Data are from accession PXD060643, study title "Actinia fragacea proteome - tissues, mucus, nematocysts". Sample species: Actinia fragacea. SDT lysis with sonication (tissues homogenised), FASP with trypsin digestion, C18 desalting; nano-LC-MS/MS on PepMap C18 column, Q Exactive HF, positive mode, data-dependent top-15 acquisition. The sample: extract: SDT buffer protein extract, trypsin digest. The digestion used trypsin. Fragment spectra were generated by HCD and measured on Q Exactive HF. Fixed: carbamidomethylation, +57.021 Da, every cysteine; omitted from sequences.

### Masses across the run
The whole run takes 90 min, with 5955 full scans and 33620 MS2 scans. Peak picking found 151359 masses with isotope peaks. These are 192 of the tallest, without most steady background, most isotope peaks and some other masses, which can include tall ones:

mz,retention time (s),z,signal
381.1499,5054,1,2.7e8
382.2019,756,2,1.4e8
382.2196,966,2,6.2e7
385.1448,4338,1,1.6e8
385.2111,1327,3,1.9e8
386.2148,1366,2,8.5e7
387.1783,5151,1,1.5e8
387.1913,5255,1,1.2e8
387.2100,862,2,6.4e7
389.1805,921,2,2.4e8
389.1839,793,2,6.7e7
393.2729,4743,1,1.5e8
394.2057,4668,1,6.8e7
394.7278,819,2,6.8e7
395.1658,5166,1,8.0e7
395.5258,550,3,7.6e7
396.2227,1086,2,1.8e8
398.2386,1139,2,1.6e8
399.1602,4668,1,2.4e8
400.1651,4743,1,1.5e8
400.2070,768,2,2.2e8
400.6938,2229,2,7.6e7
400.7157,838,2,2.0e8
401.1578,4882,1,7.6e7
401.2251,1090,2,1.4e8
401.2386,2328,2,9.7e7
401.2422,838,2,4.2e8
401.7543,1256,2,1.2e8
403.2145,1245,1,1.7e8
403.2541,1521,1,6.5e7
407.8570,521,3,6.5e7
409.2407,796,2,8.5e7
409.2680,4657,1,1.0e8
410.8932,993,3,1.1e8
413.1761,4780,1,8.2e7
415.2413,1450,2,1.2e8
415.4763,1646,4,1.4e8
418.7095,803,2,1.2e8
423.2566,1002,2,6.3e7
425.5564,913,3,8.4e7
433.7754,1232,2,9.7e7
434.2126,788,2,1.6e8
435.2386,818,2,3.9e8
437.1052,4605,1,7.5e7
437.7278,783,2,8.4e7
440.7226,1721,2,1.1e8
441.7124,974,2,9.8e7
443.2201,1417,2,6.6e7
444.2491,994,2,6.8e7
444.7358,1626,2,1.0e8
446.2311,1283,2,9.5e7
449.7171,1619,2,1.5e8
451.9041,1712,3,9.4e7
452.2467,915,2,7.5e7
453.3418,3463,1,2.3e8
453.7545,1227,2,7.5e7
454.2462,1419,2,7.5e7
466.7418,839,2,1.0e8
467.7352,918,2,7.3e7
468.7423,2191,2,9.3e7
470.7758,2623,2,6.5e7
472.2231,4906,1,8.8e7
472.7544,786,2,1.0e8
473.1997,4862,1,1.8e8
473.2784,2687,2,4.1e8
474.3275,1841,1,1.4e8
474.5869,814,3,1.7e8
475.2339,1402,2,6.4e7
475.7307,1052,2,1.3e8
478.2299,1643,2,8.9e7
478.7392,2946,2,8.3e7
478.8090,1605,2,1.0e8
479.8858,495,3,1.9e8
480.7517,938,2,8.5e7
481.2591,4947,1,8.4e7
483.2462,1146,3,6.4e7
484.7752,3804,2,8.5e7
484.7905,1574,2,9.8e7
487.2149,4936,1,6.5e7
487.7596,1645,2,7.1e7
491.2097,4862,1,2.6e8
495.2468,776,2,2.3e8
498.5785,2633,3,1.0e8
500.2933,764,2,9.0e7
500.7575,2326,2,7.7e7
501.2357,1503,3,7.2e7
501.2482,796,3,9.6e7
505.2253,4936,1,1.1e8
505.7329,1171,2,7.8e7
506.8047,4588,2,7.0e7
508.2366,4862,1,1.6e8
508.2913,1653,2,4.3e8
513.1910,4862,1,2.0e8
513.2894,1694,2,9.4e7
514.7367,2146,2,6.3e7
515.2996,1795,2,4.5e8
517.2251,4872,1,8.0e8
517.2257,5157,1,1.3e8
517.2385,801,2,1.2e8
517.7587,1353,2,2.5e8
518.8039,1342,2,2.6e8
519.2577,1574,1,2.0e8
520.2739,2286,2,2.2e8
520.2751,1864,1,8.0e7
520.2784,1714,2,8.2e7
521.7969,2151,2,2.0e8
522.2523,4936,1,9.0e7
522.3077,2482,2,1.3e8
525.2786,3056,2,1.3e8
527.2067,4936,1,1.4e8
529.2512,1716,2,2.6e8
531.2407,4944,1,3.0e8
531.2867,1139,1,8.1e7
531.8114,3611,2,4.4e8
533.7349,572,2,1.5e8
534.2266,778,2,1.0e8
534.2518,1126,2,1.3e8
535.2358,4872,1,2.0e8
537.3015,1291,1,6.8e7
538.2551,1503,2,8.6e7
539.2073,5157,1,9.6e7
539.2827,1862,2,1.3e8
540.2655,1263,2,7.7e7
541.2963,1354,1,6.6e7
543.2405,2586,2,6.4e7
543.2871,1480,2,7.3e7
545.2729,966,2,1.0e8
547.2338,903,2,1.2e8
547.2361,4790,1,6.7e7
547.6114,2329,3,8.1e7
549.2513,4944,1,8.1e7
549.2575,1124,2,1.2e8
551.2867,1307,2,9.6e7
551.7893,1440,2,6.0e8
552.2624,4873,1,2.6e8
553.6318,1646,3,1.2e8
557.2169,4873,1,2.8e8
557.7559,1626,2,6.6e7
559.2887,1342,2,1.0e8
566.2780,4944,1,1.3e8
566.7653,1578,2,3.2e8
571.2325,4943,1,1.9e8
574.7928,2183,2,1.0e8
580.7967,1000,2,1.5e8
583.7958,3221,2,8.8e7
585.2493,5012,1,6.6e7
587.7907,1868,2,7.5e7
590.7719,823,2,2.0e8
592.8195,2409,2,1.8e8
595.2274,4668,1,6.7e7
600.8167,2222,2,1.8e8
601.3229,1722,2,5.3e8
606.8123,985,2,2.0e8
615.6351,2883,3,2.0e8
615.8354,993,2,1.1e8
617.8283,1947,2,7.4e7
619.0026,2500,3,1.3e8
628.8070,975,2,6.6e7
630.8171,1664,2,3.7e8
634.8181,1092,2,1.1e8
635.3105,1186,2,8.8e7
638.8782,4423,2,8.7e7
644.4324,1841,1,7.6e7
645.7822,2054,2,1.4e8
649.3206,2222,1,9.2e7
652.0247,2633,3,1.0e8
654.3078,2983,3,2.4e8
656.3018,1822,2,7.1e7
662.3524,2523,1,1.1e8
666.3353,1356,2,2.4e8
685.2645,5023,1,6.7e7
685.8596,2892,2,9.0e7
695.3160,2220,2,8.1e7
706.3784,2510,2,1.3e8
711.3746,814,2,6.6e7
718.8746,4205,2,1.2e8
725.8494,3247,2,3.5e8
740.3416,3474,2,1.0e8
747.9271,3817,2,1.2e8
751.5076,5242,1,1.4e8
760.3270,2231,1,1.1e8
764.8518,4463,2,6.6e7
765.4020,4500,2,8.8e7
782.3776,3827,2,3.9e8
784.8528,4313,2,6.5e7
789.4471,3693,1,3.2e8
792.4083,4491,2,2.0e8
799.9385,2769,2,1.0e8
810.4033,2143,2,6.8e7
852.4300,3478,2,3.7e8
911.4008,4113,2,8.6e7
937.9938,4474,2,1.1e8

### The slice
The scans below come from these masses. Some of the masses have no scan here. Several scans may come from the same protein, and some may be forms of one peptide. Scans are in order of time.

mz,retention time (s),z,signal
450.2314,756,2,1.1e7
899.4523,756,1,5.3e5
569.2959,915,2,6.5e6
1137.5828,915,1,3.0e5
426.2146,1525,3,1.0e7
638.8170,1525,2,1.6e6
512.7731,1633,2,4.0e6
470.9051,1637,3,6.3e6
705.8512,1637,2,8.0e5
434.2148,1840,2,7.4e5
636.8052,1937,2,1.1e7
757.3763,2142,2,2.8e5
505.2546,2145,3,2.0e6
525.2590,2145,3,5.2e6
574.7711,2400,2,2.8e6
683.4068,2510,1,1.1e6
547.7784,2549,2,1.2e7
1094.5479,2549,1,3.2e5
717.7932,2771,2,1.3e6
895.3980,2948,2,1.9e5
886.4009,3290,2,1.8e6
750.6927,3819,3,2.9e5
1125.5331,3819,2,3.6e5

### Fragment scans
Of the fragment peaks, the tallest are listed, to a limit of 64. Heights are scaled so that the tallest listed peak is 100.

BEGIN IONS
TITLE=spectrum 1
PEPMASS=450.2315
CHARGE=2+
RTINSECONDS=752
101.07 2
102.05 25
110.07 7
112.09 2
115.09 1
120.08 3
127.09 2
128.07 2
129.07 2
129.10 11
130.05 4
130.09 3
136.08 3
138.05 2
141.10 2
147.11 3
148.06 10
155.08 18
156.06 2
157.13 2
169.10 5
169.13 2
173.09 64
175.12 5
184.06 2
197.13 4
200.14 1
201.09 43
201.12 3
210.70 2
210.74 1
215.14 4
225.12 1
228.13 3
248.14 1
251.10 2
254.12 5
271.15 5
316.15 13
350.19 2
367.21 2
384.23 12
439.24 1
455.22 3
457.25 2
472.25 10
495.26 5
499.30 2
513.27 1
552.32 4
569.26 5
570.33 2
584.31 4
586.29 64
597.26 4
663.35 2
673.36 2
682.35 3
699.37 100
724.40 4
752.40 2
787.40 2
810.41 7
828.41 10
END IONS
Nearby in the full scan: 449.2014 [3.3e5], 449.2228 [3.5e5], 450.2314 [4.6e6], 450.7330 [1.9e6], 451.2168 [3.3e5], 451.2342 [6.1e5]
Peaks accounted for:
148.06: y_1 +E
316.15: y_3 +PA
472.25: y_4 +R
586.29: y_5 +N
699.37: y_6 +I
350.19: y_6^2+
828.41: y_7 +E
201.09: b_2 +AE
584.31: b_5 +INR
752.40: b_7 +PA
130.05: y_1-H2O
455.22: y_4-NH3
569.26: y_5-NH3
682.35: y_6-NH3
810.41: y_7-H2O
663.35: b_6-H2O
173.09: a_2
724.40: a_7
141.10: internal PA-CO
169.10: internal PA
200.14: internal IN-CO
228.13: internal IN
271.15: internal NR
384.23: internal INR
439.24: internal NRPA
513.27: internal EINR
102.05: immonium E
112.09: immonium R-NH3
Candidates, best first: {"AEINRPAE": "very strong, 99%"}

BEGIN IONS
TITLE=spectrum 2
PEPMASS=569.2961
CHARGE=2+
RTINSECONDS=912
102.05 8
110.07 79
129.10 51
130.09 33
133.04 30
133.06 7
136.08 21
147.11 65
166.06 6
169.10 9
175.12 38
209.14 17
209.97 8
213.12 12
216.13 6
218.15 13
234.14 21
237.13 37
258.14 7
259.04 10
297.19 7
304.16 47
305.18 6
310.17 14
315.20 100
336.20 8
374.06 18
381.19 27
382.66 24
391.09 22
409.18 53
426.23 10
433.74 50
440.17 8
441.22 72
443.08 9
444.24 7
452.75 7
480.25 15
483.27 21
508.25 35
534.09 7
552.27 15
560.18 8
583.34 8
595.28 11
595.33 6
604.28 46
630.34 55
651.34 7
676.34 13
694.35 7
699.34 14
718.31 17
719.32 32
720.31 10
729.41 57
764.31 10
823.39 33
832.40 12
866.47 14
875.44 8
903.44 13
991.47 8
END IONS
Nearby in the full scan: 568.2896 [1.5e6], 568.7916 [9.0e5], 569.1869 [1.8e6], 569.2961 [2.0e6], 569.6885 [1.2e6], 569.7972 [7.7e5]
Peaks accounted for:
147.11: y_1 +K
218.15: y_2 +A
315.20: y_3 +P
444.24: y_4 +E
630.34: y_6 +SV
729.41: y_7 +V
866.47: y_8 +H
433.74: y_8^2+
483.27: y_9^2+ +V
409.18: b_4
508.25: b_5 +V
595.28: b_6 +S
694.35: b_7 +V
823.39: b_8 +E
991.47: b_10 +PA
129.10: y_1-H2O
130.09: y_1-NH3
297.19: y_3-H2O
426.23: y_4-H2O
676.34: b_7-H2O
381.19: a_4
480.25: a_5
169.10: internal PA
209.14: internal VH-CO
237.13: internal VH
336.20: internal VHV
102.05: immonium E
110.07: immonium H
Candidates, best first: {"GDVHVSVEPAK": "very strong, 99%"}

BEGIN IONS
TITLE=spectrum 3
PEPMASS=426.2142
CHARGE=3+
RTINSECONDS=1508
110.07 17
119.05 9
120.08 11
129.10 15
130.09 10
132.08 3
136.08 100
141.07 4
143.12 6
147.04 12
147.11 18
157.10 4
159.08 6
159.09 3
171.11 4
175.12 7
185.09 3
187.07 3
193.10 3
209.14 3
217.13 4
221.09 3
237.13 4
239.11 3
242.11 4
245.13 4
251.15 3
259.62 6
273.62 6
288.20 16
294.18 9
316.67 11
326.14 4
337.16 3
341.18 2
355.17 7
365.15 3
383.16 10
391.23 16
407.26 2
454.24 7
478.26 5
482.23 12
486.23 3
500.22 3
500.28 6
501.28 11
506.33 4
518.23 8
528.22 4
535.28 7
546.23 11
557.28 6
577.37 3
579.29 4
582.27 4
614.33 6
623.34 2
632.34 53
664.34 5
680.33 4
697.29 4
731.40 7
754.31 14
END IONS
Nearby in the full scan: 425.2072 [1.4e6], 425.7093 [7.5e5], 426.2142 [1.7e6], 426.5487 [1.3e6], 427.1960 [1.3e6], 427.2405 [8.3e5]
Peaks accounted for:
147.11: y_1 +K
294.18: y_2 +F
391.23: y_3 +P
478.26: y_4 +S
535.28: y_5 +G
632.34: y_6 +P
316.67: y_6^2+
731.40: y_7 +V
557.28: y_11^2+
221.09: b_2 +YG
546.23: b_5 +STH
273.62: b_5^2+
129.10: y_1-H2O
130.09: y_1-NH3
614.33: y_6-H2O
528.22: b_5-H2O
193.10: a_2
518.23: a_5
157.10: internal SP-CO
185.09: internal SP
209.14: internal HV-CO
217.13: internal PF-CO
237.13: internal HV
239.11: internal TH
242.11: internal PGS
245.13: internal PF
326.14: internal STH
341.18: internal VPGS
383.16: internal GSTH
486.23: internal PGSPF
110.07: immonium H
120.08: immonium F
136.08: immonium Y
Candidates, best first: {"YGSTHVPGSPFK": "very strong, 99%"}

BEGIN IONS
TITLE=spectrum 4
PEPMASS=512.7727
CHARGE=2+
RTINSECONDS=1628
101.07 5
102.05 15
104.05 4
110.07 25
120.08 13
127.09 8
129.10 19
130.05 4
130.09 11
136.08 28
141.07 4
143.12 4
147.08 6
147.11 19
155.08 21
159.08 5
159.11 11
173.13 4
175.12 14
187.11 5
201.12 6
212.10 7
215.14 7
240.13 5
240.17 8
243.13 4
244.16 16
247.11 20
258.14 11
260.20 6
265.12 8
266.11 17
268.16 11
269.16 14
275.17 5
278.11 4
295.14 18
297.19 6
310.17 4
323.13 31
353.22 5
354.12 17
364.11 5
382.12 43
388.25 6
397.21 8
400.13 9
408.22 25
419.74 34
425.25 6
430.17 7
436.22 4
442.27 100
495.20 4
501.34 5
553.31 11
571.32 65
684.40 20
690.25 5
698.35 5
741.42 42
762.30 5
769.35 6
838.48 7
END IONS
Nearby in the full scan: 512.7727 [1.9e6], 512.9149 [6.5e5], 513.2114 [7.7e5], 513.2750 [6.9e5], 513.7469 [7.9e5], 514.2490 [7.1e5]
Peaks accounted for:
175.12: y_1 +R
442.27: y_4 +PGI
571.32: y_5 +E
684.40: y_6 +I
741.42: y_7 +G
838.48: y_8 +P
419.74: y_8^2+
425.25: y_4-NH3
553.31: y_5-H2O
266.11: b_3-H2O
323.13: b_4-H2O
436.22: b_5-H2O
102.05: a_1
159.08: a_2
127.09: internal GP-CO
155.08: internal GP
212.10: internal GPG
215.14: internal IE-CO
243.13: internal IE
268.16: internal PGI
397.21: internal PGIE
Candidates, best first: {"EGPGIEPGIR": "very strong, 99%"}

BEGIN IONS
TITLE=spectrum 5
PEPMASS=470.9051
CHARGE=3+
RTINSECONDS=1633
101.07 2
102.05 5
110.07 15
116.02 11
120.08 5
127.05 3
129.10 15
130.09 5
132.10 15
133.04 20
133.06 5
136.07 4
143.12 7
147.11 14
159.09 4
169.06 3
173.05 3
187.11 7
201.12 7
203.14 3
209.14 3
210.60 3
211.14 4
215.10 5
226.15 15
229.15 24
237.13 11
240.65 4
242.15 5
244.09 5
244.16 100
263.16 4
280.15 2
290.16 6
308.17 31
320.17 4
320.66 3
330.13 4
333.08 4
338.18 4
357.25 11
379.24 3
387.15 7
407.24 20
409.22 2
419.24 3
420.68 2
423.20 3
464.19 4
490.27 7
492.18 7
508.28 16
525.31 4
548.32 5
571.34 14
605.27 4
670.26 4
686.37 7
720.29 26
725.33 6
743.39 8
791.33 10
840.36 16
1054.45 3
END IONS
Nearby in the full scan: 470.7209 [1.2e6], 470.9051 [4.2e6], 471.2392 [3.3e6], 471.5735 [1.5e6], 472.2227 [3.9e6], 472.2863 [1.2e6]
Peaks accounted for:
147.11: y_1 +K
244.16: y_2 +P
357.25: y_3 +I
571.34: y_5 +VD
686.37: y_6 +D
743.39: y_7 +G
308.17: b_3 +AVH
407.24: b_4 +V
508.28: b_5 +T
725.33: b_7 +CG
840.36: b_8 +D
420.68: b_8^2+
1054.45: b_10 +VD
129.10: y_1-H2O
130.09: y_1-NH3
226.15: y_2-H2O
290.16: b_3-H2O
490.27: b_5-H2O
143.12: a_2
379.24: a_4
173.05: internal GD
187.11: internal DV-CO
201.12: internal VT
209.14: internal VH-CO
211.14: internal IP
215.10: internal DV
237.13: internal VH
320.17: internal HVT-H2O
330.13: internal DVD
333.08: internal CGD
338.18: internal HVT
387.15: internal GDVD
110.07: immonium H
133.04: immonium C(cam)
Candidates, best first: {"AVHVTCGDVDIPK": "very strong, 99%"}

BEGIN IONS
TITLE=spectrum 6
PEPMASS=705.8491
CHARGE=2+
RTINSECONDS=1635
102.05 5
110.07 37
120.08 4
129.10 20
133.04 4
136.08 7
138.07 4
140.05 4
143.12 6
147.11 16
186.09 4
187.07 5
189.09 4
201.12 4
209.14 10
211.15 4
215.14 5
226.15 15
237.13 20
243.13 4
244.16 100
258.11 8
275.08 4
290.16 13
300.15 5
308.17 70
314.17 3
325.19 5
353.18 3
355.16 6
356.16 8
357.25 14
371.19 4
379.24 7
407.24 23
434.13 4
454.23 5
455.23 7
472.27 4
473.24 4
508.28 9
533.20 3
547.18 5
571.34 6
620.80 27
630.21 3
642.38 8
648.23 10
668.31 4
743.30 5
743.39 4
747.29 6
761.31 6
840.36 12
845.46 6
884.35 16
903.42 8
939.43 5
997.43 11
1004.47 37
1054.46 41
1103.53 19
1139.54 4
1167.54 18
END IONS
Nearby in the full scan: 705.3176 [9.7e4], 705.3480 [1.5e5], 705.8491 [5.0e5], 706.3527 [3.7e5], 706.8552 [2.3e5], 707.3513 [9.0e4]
Same neutral mass as scan 5, in a different charge state and at about the same time. The peaks in common include that scan's b_5, b_8, b_10, y_1, y_2, y_3, y_5 and y_7.
Peaks accounted for:
147.11: y_1 +K
244.16: y_2 +P
357.25: y_3 +I
472.27: y_4 +D
571.34: y_5 +V
743.39: y_7 +GD
903.42: y_8 +C
1004.47: y_9 +T
1103.53: y_10 +V
620.80: y_11^2+ +H
308.17: b_3 +AVH
407.24: b_4 +V
508.28: b_5 +T
668.31: b_6 +C
840.36: b_8 +GD
939.43: b_9 +V
1054.46: b_10 +D
1167.54: b_11 +I
129.10: y_1-H2O
226.15: y_2-H2O
290.16: b_3-H2O
143.12: a_2
379.24: a_4
1139.54: a_11
201.12: internal VT
209.14: internal VH-CO
237.13: internal VH
434.13: internal TCGD
110.07: immonium H
133.04: immonium C(cam)
Candidates, best first: {"AVHVTCGDVDIPK": "strong, 90%"}

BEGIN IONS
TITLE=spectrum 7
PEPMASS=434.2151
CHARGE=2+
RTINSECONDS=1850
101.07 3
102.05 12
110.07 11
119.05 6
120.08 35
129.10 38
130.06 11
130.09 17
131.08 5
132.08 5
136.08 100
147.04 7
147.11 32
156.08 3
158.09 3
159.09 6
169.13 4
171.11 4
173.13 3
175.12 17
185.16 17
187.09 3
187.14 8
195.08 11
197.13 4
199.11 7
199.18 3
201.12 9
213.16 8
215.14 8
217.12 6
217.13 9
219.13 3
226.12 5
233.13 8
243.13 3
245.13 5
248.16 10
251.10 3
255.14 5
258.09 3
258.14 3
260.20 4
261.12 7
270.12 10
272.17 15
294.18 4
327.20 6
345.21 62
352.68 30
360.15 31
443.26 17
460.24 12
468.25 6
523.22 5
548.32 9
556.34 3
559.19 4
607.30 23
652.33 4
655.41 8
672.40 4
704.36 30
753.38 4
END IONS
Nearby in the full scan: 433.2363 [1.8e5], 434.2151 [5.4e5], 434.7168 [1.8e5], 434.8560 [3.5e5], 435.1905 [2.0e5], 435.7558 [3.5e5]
Peaks accounted for:
147.11: y_1 +K
248.16: y_2 +T
345.21: y_3 +P
460.24: y_4 +D
607.30: y_5 +F
704.36: y_6 +P
352.68: y_6^2+
261.12: b_2 +YP
523.22: b_4 +FD
129.10: y_1-H2O
130.09: y_1-NH3
327.20: y_3-H2O
233.13: a_2
171.11: internal PT-CO
199.11: internal PT
217.13: internal PF-CO
245.13: internal PF
360.15: internal PFD
120.08: immonium F
136.08: immonium Y
Candidates, best first: {"YPFDPTK": "very strong, 99%"}

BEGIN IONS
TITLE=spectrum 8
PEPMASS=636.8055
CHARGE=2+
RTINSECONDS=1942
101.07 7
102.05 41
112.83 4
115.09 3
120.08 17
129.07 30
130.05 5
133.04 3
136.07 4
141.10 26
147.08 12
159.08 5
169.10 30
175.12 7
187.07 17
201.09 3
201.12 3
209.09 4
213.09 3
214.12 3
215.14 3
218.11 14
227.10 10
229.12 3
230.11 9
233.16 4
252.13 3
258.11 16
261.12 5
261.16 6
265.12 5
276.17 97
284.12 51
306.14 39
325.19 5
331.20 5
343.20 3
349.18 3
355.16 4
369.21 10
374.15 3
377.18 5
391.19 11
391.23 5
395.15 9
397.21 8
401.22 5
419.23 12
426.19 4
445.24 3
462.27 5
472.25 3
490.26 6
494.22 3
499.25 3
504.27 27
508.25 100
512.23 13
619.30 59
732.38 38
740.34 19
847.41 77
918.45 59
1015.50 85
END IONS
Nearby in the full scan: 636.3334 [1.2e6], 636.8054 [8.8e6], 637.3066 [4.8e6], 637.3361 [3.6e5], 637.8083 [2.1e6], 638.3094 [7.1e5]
Peaks accounted for:
175.12: y_1 +R
276.17: y_2 +T
391.19: y_3 +D
504.27: y_4 +I
619.30: y_5 +D
732.38: y_6 +I
847.41: y_7 +D
918.45: y_8 +A
1015.50: y_9 +P
508.25: y_9^2+
129.07: b_2 +AG
258.11: b_3 +E
355.16: b_4 +P
426.19: b_5 +A
499.25: y_9-H2O^2+
101.07: a_2
230.11: a_3
141.10: internal PA-CO
159.08: internal GE-CO
169.10: internal PA
187.07: internal GE
201.12: internal DI-CO
209.09: internal EP-H2O
227.10: internal EP
229.12: internal DI
284.12: internal GEP
397.21: internal PADI
512.23: internal PADID
102.05: immonium E
Candidates, best first: {"AGEPADIDIDTR": "very strong, 99%"}

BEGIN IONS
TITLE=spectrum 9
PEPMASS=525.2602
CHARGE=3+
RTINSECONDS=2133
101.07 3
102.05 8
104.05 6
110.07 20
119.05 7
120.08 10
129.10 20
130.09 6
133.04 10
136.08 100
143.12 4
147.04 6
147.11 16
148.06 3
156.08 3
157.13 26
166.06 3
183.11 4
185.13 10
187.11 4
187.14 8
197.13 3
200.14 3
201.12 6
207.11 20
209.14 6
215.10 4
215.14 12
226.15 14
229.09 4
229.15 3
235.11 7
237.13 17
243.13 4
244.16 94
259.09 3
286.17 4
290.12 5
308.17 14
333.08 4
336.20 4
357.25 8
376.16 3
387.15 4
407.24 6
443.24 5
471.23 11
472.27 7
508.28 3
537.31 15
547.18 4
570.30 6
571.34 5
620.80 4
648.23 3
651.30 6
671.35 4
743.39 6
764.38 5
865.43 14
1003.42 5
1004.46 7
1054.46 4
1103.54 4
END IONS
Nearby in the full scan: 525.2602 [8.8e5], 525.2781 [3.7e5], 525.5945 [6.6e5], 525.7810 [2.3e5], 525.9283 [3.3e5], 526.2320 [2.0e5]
Relative to scan 5, this peptide measures about 163.07 Da heavier. Shared peaks include scan 5's y_1, y_2, y_3, y_5 and y_7. Shifted by that mass: scan 5's b_3 to 471.23 (b_4 here), b_4 to 570.30 (b_5 here), b_5 to 671.35 (b_6 here), b_8 to 1003.42 (b_9 here).
Peaks accounted for:
147.11: y_1 +K
244.16: y_2 +P
357.25: y_3 +I
472.27: y_4 +D
571.34: y_5 +V
286.17: y_5^2+
743.39: y_7 +GD
1004.46: y_9 +TC
1103.54: y_10 +V
620.80: y_11^2+ +H
235.11: b_2 +YA
471.23: b_4 +VH
570.30: b_5 +V
671.35: b_6 +T
1003.42: b_9 +CGD
129.10: y_1-H2O
130.09: y_1-NH3
226.15: y_2-H2O
207.11: a_2
443.24: a_4
183.11: internal VT-H2O
187.11: internal DV-CO
201.12: internal VT
209.14: internal VH-CO
215.10: internal DV
237.13: internal VH
308.17: internal AVH
333.08: internal CGD
336.20: internal VHV
387.15: internal GDVD
407.24: internal AVHV
110.07: immonium H
133.04: immonium C(cam)
136.08: immonium Y
Candidates, best first: {"YAVHVTCGDVDIPK": "very strong, 99%"}

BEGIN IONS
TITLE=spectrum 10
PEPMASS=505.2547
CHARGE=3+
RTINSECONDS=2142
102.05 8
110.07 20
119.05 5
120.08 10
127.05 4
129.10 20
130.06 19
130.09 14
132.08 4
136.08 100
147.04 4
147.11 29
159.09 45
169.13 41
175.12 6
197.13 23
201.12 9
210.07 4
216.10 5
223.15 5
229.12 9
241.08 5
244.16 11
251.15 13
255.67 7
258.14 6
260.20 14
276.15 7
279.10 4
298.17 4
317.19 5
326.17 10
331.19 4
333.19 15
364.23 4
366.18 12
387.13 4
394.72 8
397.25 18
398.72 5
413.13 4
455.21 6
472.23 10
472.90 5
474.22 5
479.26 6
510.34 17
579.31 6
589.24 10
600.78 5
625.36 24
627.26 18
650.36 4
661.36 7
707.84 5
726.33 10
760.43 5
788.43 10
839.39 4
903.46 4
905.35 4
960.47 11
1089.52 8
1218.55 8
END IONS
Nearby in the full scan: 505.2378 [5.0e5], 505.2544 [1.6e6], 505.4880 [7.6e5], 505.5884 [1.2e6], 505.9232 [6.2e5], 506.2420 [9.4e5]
Peaks accounted for:
147.11: y_1 +K
260.20: y_2 +I
397.25: y_3 +H
510.34: y_4 +I
255.67: y_4^2+
625.36: y_5 +D
788.43: y_6 +Y
394.72: y_6^2+
903.46: y_7 +D
960.47: y_8 +G
1089.52: y_9 +E
1218.55: y_10 +E
707.84: y_12^2+ +PV
197.13: b_2 +VP
726.33: b_7
129.10: y_1-H2O
130.09: y_1-NH3
472.23: y_8-NH3^2+
600.78: y_10-H2O^2+
169.13: a_2
201.12: internal VE-CO
223.15: internal IH-CO
229.12: internal VE
251.15: internal IH
279.10: internal DY
326.17: internal PVE
364.23: internal IHI
366.18: internal DIH
455.21: internal PVEE
479.26: internal DIHI
627.26: internal PVEEGD
102.05: immonium E
110.07: immonium H
136.08: immonium Y
Candidates, best first: {"VPVEEGDYDIHIK": "very strong, 99%"}

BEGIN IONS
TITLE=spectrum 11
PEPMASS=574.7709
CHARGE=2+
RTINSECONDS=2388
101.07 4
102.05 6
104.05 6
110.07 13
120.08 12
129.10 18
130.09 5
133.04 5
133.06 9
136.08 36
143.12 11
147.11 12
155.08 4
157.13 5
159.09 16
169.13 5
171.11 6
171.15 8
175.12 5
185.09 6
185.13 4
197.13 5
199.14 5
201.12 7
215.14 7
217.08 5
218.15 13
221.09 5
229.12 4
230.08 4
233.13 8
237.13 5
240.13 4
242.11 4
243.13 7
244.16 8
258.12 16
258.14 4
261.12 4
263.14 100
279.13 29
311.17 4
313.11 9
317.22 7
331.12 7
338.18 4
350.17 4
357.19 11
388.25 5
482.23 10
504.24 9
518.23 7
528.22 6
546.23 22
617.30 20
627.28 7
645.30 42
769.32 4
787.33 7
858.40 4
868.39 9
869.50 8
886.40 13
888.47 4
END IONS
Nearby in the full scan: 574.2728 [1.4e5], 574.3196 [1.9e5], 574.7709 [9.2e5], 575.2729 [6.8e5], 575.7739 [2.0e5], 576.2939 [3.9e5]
Against scan 3, the neutral mass is about 128.09 Da lighter. The peaks in common include scan 3's b_2 and b_5. Shifted by that mass: that scan's y_3 to 263.14 (y_2 here), y_4 to 350.17 (y_3 here), y_6 to 504.24 (y_5 here).
Peaks accounted for:
263.14: y_2 +PF
350.17: y_3 +S
504.24: y_5 +PG
221.09: b_2 +YG
546.23: b_5 +STH
645.30: b_6 +V
886.40: b_9 +PGS
528.22: b_5-H2O
627.28: b_6-H2O
868.39: b_9-H2O
518.23: a_5
617.30: a_6
858.40: a_9
155.08: internal PG
169.13: internal VP-CO
185.09: internal SP
197.13: internal VP
237.13: internal HV
242.11: internal PGS
338.18: internal THV
110.07: immonium H
120.08: immonium F
136.08: immonium Y
Candidates, best first: {"YGSTHVPGSPF": "very strong, 99%"}

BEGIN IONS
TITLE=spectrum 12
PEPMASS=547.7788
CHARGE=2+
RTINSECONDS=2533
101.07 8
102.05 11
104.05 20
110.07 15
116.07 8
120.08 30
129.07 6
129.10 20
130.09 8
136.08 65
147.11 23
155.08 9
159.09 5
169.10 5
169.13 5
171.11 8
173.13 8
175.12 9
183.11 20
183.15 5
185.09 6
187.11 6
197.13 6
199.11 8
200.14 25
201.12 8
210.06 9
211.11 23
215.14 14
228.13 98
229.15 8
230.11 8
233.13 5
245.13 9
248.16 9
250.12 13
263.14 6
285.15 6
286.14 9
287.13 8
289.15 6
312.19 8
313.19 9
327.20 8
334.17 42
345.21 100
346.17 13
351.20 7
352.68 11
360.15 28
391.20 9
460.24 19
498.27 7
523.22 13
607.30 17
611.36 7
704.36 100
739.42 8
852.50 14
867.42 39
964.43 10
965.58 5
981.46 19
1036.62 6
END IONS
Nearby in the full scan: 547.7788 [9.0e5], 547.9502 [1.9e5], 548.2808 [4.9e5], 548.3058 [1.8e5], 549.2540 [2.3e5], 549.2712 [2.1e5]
Against scan 7, the neutral mass is about 227.13 Da heavier. The peaks in common include scan 7's y_1, y_2, y_3, y_4, y_5, y_6 and y_6^2+.
Peaks accounted for:
147.11: y_1 +K
248.16: y_2 +T
345.21: y_3 +P
460.24: y_4 +D
607.30: y_5 +F
704.36: y_6 +P
352.68: y_6^2+
867.42: y_7 +Y
981.46: y_8 +N
228.13: b_2 +IN
391.20: b_3 +Y
129.10: y_1-H2O
130.09: y_1-NH3
327.20: y_3-H2O
964.43: y_8-NH3
211.11: b_2-NH3
200.14: a_2
171.11: internal PT-CO
199.11: internal PT
245.13: internal PF
360.15: internal PFD
523.22: internal YPFD
120.08: immonium F
136.08: immonium Y
Candidates, best first: {"INYPFDPTK": "very strong, 99%"}

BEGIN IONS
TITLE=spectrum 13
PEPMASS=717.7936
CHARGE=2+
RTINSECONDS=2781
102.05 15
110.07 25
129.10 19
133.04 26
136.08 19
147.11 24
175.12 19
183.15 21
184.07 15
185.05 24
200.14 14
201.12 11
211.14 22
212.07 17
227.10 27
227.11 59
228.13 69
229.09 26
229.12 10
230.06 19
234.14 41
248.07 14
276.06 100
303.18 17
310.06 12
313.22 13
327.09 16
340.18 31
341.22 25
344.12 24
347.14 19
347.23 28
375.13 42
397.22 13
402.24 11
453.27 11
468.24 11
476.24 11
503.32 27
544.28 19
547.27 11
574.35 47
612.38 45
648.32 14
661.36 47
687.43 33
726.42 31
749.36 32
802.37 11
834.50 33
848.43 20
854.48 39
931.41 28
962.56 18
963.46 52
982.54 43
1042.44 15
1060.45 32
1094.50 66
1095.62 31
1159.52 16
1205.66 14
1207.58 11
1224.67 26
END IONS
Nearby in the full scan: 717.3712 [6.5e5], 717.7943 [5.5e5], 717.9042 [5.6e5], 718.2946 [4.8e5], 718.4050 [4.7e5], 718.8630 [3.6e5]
Peaks accounted for:
227.11: y_2 +HA
397.22: y_4 +GL
544.28: y_5 +F
802.37: y_7 +EE
931.41: y_8 +E
1060.45: y_9 +E
1159.52: y_10 +V
276.06: b_2 +CD
375.13: b_3 +V
1042.44: y_9-H2O
133.04: a_1
248.07: a_2
347.14: a_3
102.05: immonium E
110.07: immonium H
Candidates, best first: {"CDVEEEEFGLHA": "very strong, 99%"}

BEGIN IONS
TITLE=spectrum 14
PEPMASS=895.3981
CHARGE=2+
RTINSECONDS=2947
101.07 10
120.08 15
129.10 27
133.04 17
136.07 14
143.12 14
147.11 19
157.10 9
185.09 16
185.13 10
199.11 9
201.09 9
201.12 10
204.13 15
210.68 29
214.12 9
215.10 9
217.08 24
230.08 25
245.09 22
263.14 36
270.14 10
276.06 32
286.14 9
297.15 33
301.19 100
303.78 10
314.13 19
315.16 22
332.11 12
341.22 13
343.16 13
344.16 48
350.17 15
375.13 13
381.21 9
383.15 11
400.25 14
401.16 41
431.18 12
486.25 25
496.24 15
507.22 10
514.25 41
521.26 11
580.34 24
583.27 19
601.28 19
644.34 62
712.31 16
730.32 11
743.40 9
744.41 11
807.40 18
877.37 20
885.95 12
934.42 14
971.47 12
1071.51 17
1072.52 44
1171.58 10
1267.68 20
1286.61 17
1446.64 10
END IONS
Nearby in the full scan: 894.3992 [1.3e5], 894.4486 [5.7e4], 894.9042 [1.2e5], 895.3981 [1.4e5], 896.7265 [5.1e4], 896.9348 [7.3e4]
Peaks accounted for:
147.11: y_1 +K
204.13: y_2 +G
301.19: y_3 +P
400.25: y_4 +V
644.34: y_6 +PM[Oxidation]
807.40: y_7 +Y
1071.51: y_9 +TY
230.08: b_3 +GDG
343.16: b_4 +I
129.10: y_1-H2O
580.34: y_6-CH4SO
743.40: y_7-CH4SO
315.16: a_4
286.14: internal DGI
344.16: internal PM[Oxidation]V
375.13: internal CDV
507.22: internal YPM[Oxidation]V
133.04: immonium C(cam)
136.07: immonium Y
744.41: y_7-CH4SO 13C
1072.52: y_9 13C
Candidates, best first: {"GDGICDVTYYPM[Oxidation]VPGK as its M+2 isotope": "strong, 85%", "GDGICDVTYYP[Oxidation]MVPGK as its M+2 isotope": "very weak, 15%"}

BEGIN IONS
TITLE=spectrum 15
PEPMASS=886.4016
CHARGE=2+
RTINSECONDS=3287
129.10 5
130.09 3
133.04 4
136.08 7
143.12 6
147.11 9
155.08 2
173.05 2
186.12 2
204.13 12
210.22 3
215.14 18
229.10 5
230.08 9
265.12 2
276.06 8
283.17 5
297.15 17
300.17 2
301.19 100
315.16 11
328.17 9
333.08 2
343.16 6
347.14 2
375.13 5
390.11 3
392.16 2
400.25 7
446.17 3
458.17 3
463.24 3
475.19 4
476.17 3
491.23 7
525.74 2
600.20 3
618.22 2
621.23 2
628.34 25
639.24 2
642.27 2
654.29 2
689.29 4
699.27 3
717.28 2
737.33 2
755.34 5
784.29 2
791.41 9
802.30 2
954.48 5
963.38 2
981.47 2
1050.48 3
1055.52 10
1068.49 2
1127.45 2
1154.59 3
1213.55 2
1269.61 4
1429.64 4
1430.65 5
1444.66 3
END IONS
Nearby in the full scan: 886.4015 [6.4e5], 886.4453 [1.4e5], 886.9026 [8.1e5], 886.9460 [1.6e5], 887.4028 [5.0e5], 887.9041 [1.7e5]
Peaks accounted for:
147.11: y_1 +K
204.13: y_2 +G
301.19: y_3 +P
400.25: y_4 +V
628.34: y_6 +PM
791.41: y_7 +Y
954.48: y_8 +Y
1055.52: y_9 +T
1154.59: y_10 +V
1269.61: y_11 +D
1429.64: y_12 +C
173.05: b_2 +GD
230.08: b_3 +G
343.16: b_4 +I
618.22: b_6 +CD
717.28: b_7 +V
129.10: y_1-H2O
130.09: y_1-NH3
186.12: y_2-H2O
283.17: y_3-H2O
600.20: b_6-H2O
699.27: b_7-H2O
963.38: b_9-H2O
315.16: a_4
689.29: a_7
155.08: internal PG
229.10: internal PM
265.12: internal TY
276.06: internal CD
328.17: internal PMV
375.13: internal CDV
392.16: internal YPM
446.17: internal DGIC
476.17: internal CDVT
491.23: internal YPMV
133.04: immonium C(cam)
136.08: immonium Y
1430.65: y_12 13C
Candidates, best first: {"GDGICDVTYYPMVPGK": "very strong, 99%"}

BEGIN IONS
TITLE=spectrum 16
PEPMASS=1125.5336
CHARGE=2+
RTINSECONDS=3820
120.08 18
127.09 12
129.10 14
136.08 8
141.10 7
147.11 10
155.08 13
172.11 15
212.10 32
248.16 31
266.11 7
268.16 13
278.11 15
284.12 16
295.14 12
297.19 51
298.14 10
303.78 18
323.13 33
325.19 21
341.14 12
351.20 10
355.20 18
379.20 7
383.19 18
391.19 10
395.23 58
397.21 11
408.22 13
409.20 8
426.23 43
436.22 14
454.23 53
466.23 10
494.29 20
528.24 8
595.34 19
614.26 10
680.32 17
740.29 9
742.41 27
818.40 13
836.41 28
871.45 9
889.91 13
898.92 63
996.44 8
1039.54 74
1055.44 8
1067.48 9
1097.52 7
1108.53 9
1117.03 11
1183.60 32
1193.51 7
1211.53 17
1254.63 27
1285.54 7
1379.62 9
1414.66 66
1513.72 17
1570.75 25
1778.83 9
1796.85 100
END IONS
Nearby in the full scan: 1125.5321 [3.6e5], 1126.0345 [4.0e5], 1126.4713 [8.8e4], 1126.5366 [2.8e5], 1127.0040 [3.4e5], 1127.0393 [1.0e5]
Peaks accounted for:
147.11: y_1 +K
248.16: y_2 +T
395.23: y_3 +F
494.29: y_4 +V
595.34: y_5 +T
742.41: y_6 +F
871.45: y_7 +E
1039.54: y_9 +PA
1183.60: y_11 +GS
1254.63: y_12 +A
1414.66: y_13 +C
1513.72: y_14 +V
1570.75: y_15 +G
1796.85: y_17 +PE
898.92: y_17^2+
155.08: b_2 +GP
212.10: b_3 +G
325.19: b_4 +L
454.23: b_5 +E
680.32: b_7 +PE
836.41: b_9 +GV
996.44: b_10 +C
1067.48: b_11 +A
1211.53: b_13 +GS
1379.62: b_15 +PA
129.10: y_1-H2O
1778.83: y_17-H2O
889.91: y_17-H2O^2+
436.22: b_5-H2O
818.40: b_9-H2O
1193.51: b_13-H2O
127.09: a_2
297.19: a_4
426.23: a_5
266.11: internal PEG-H2O
268.16: internal PGL
284.12: internal PEG
298.14: internal PAE
383.19: internal PEGV
397.21: internal PGLE
614.26: internal PEGVCA
120.08: immonium F
Candidates, best first: {"GPGLEPEGVCAGSPAEFTVFTK": "very strong, 99%"}

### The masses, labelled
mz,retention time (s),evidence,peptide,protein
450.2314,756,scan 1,AEINRPAE,Filamin-A-like (A0A6P8IWE9)
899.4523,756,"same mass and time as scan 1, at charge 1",AEINRPAE,Filamin-A-like (A0A6P8IWE9)
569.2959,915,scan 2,GDVHVSVEPAK,Filamin-A-like (A0A6P8IWE9)
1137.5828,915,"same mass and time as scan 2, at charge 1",GDVHVSVEPAK,Filamin-A-like (A0A6P8IWE9)
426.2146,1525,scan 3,YGSTHVPGSPFK,Filamin-A-like (A0A6P8IWE9)
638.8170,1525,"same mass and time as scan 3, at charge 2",YGSTHVPGSPFK,Filamin-A-like (A0A6P8IWE9)
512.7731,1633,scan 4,EGPGIEPGIR,Filamin-A-like (A0A6P8IWE9)
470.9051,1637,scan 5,AVHVTCGDVDIPK,Filamin-A-like (A0A6P8IWE9)
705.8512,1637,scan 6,AVHVTCGDVDIPK,Filamin-A-like (A0A6P8IWE9)
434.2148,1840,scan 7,YPFDPTK,Filamin-A-like (A0A6P8IWE9)
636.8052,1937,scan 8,AGEPADIDIDTR,Filamin-A-like (A0A6P8IWE9)
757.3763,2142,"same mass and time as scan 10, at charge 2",VPVEEGDYDIHIK,Filamin-A-like (A0A6P8IWE9)
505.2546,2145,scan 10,VPVEEGDYDIHIK,Filamin-A-like (A0A6P8IWE9)
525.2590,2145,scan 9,YAVHVTCGDVDIPK,Filamin-A-like (A0A6P8IWE9)
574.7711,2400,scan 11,YGSTHVPGSPF,Filamin-A-like (A0A6P8IWE9)
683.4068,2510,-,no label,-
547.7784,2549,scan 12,INYPFDPTK,Filamin-A-like (A0A6P8IWE9)
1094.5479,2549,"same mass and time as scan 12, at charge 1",INYPFDPTK,Filamin-A-like (A0A6P8IWE9)
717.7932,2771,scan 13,CDVEEEEFGLHA,Filamin-A-like (A0A6P8IWE9)
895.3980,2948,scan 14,GDGICDVTYYPM[Oxidation]VPGK as its M+2 isotope (site uncertain),Filamin-A-like (A0A6P8IWE9)
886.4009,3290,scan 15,GDGICDVTYYPMVPGK,Filamin-A-like (A0A6P8IWE9)
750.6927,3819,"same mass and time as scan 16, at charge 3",GPGLEPEGVCAGSPAEFTVFTK,Filamin-A-like (A0A6P8IWE9)
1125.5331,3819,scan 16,GPGLEPEGVCAGSPAEFTVFTK,Filamin-A-like (A0A6P8IWE9)

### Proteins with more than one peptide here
- Scans 1, 2, 3, 4, 5, 6, 7, 8, 9, 10, 11, 12, 13, 14, 15 and 16: 14 peptides of Filamin-A-like (LOC116305872, A0A6P8IWE9, Actinia tenebrosa). These scans cover residues 611-640, 660-681, 836-844, 848-869, 890-901, 918-929, 971-981, 1146-1153 and 1193-1205 of its 2923 residues.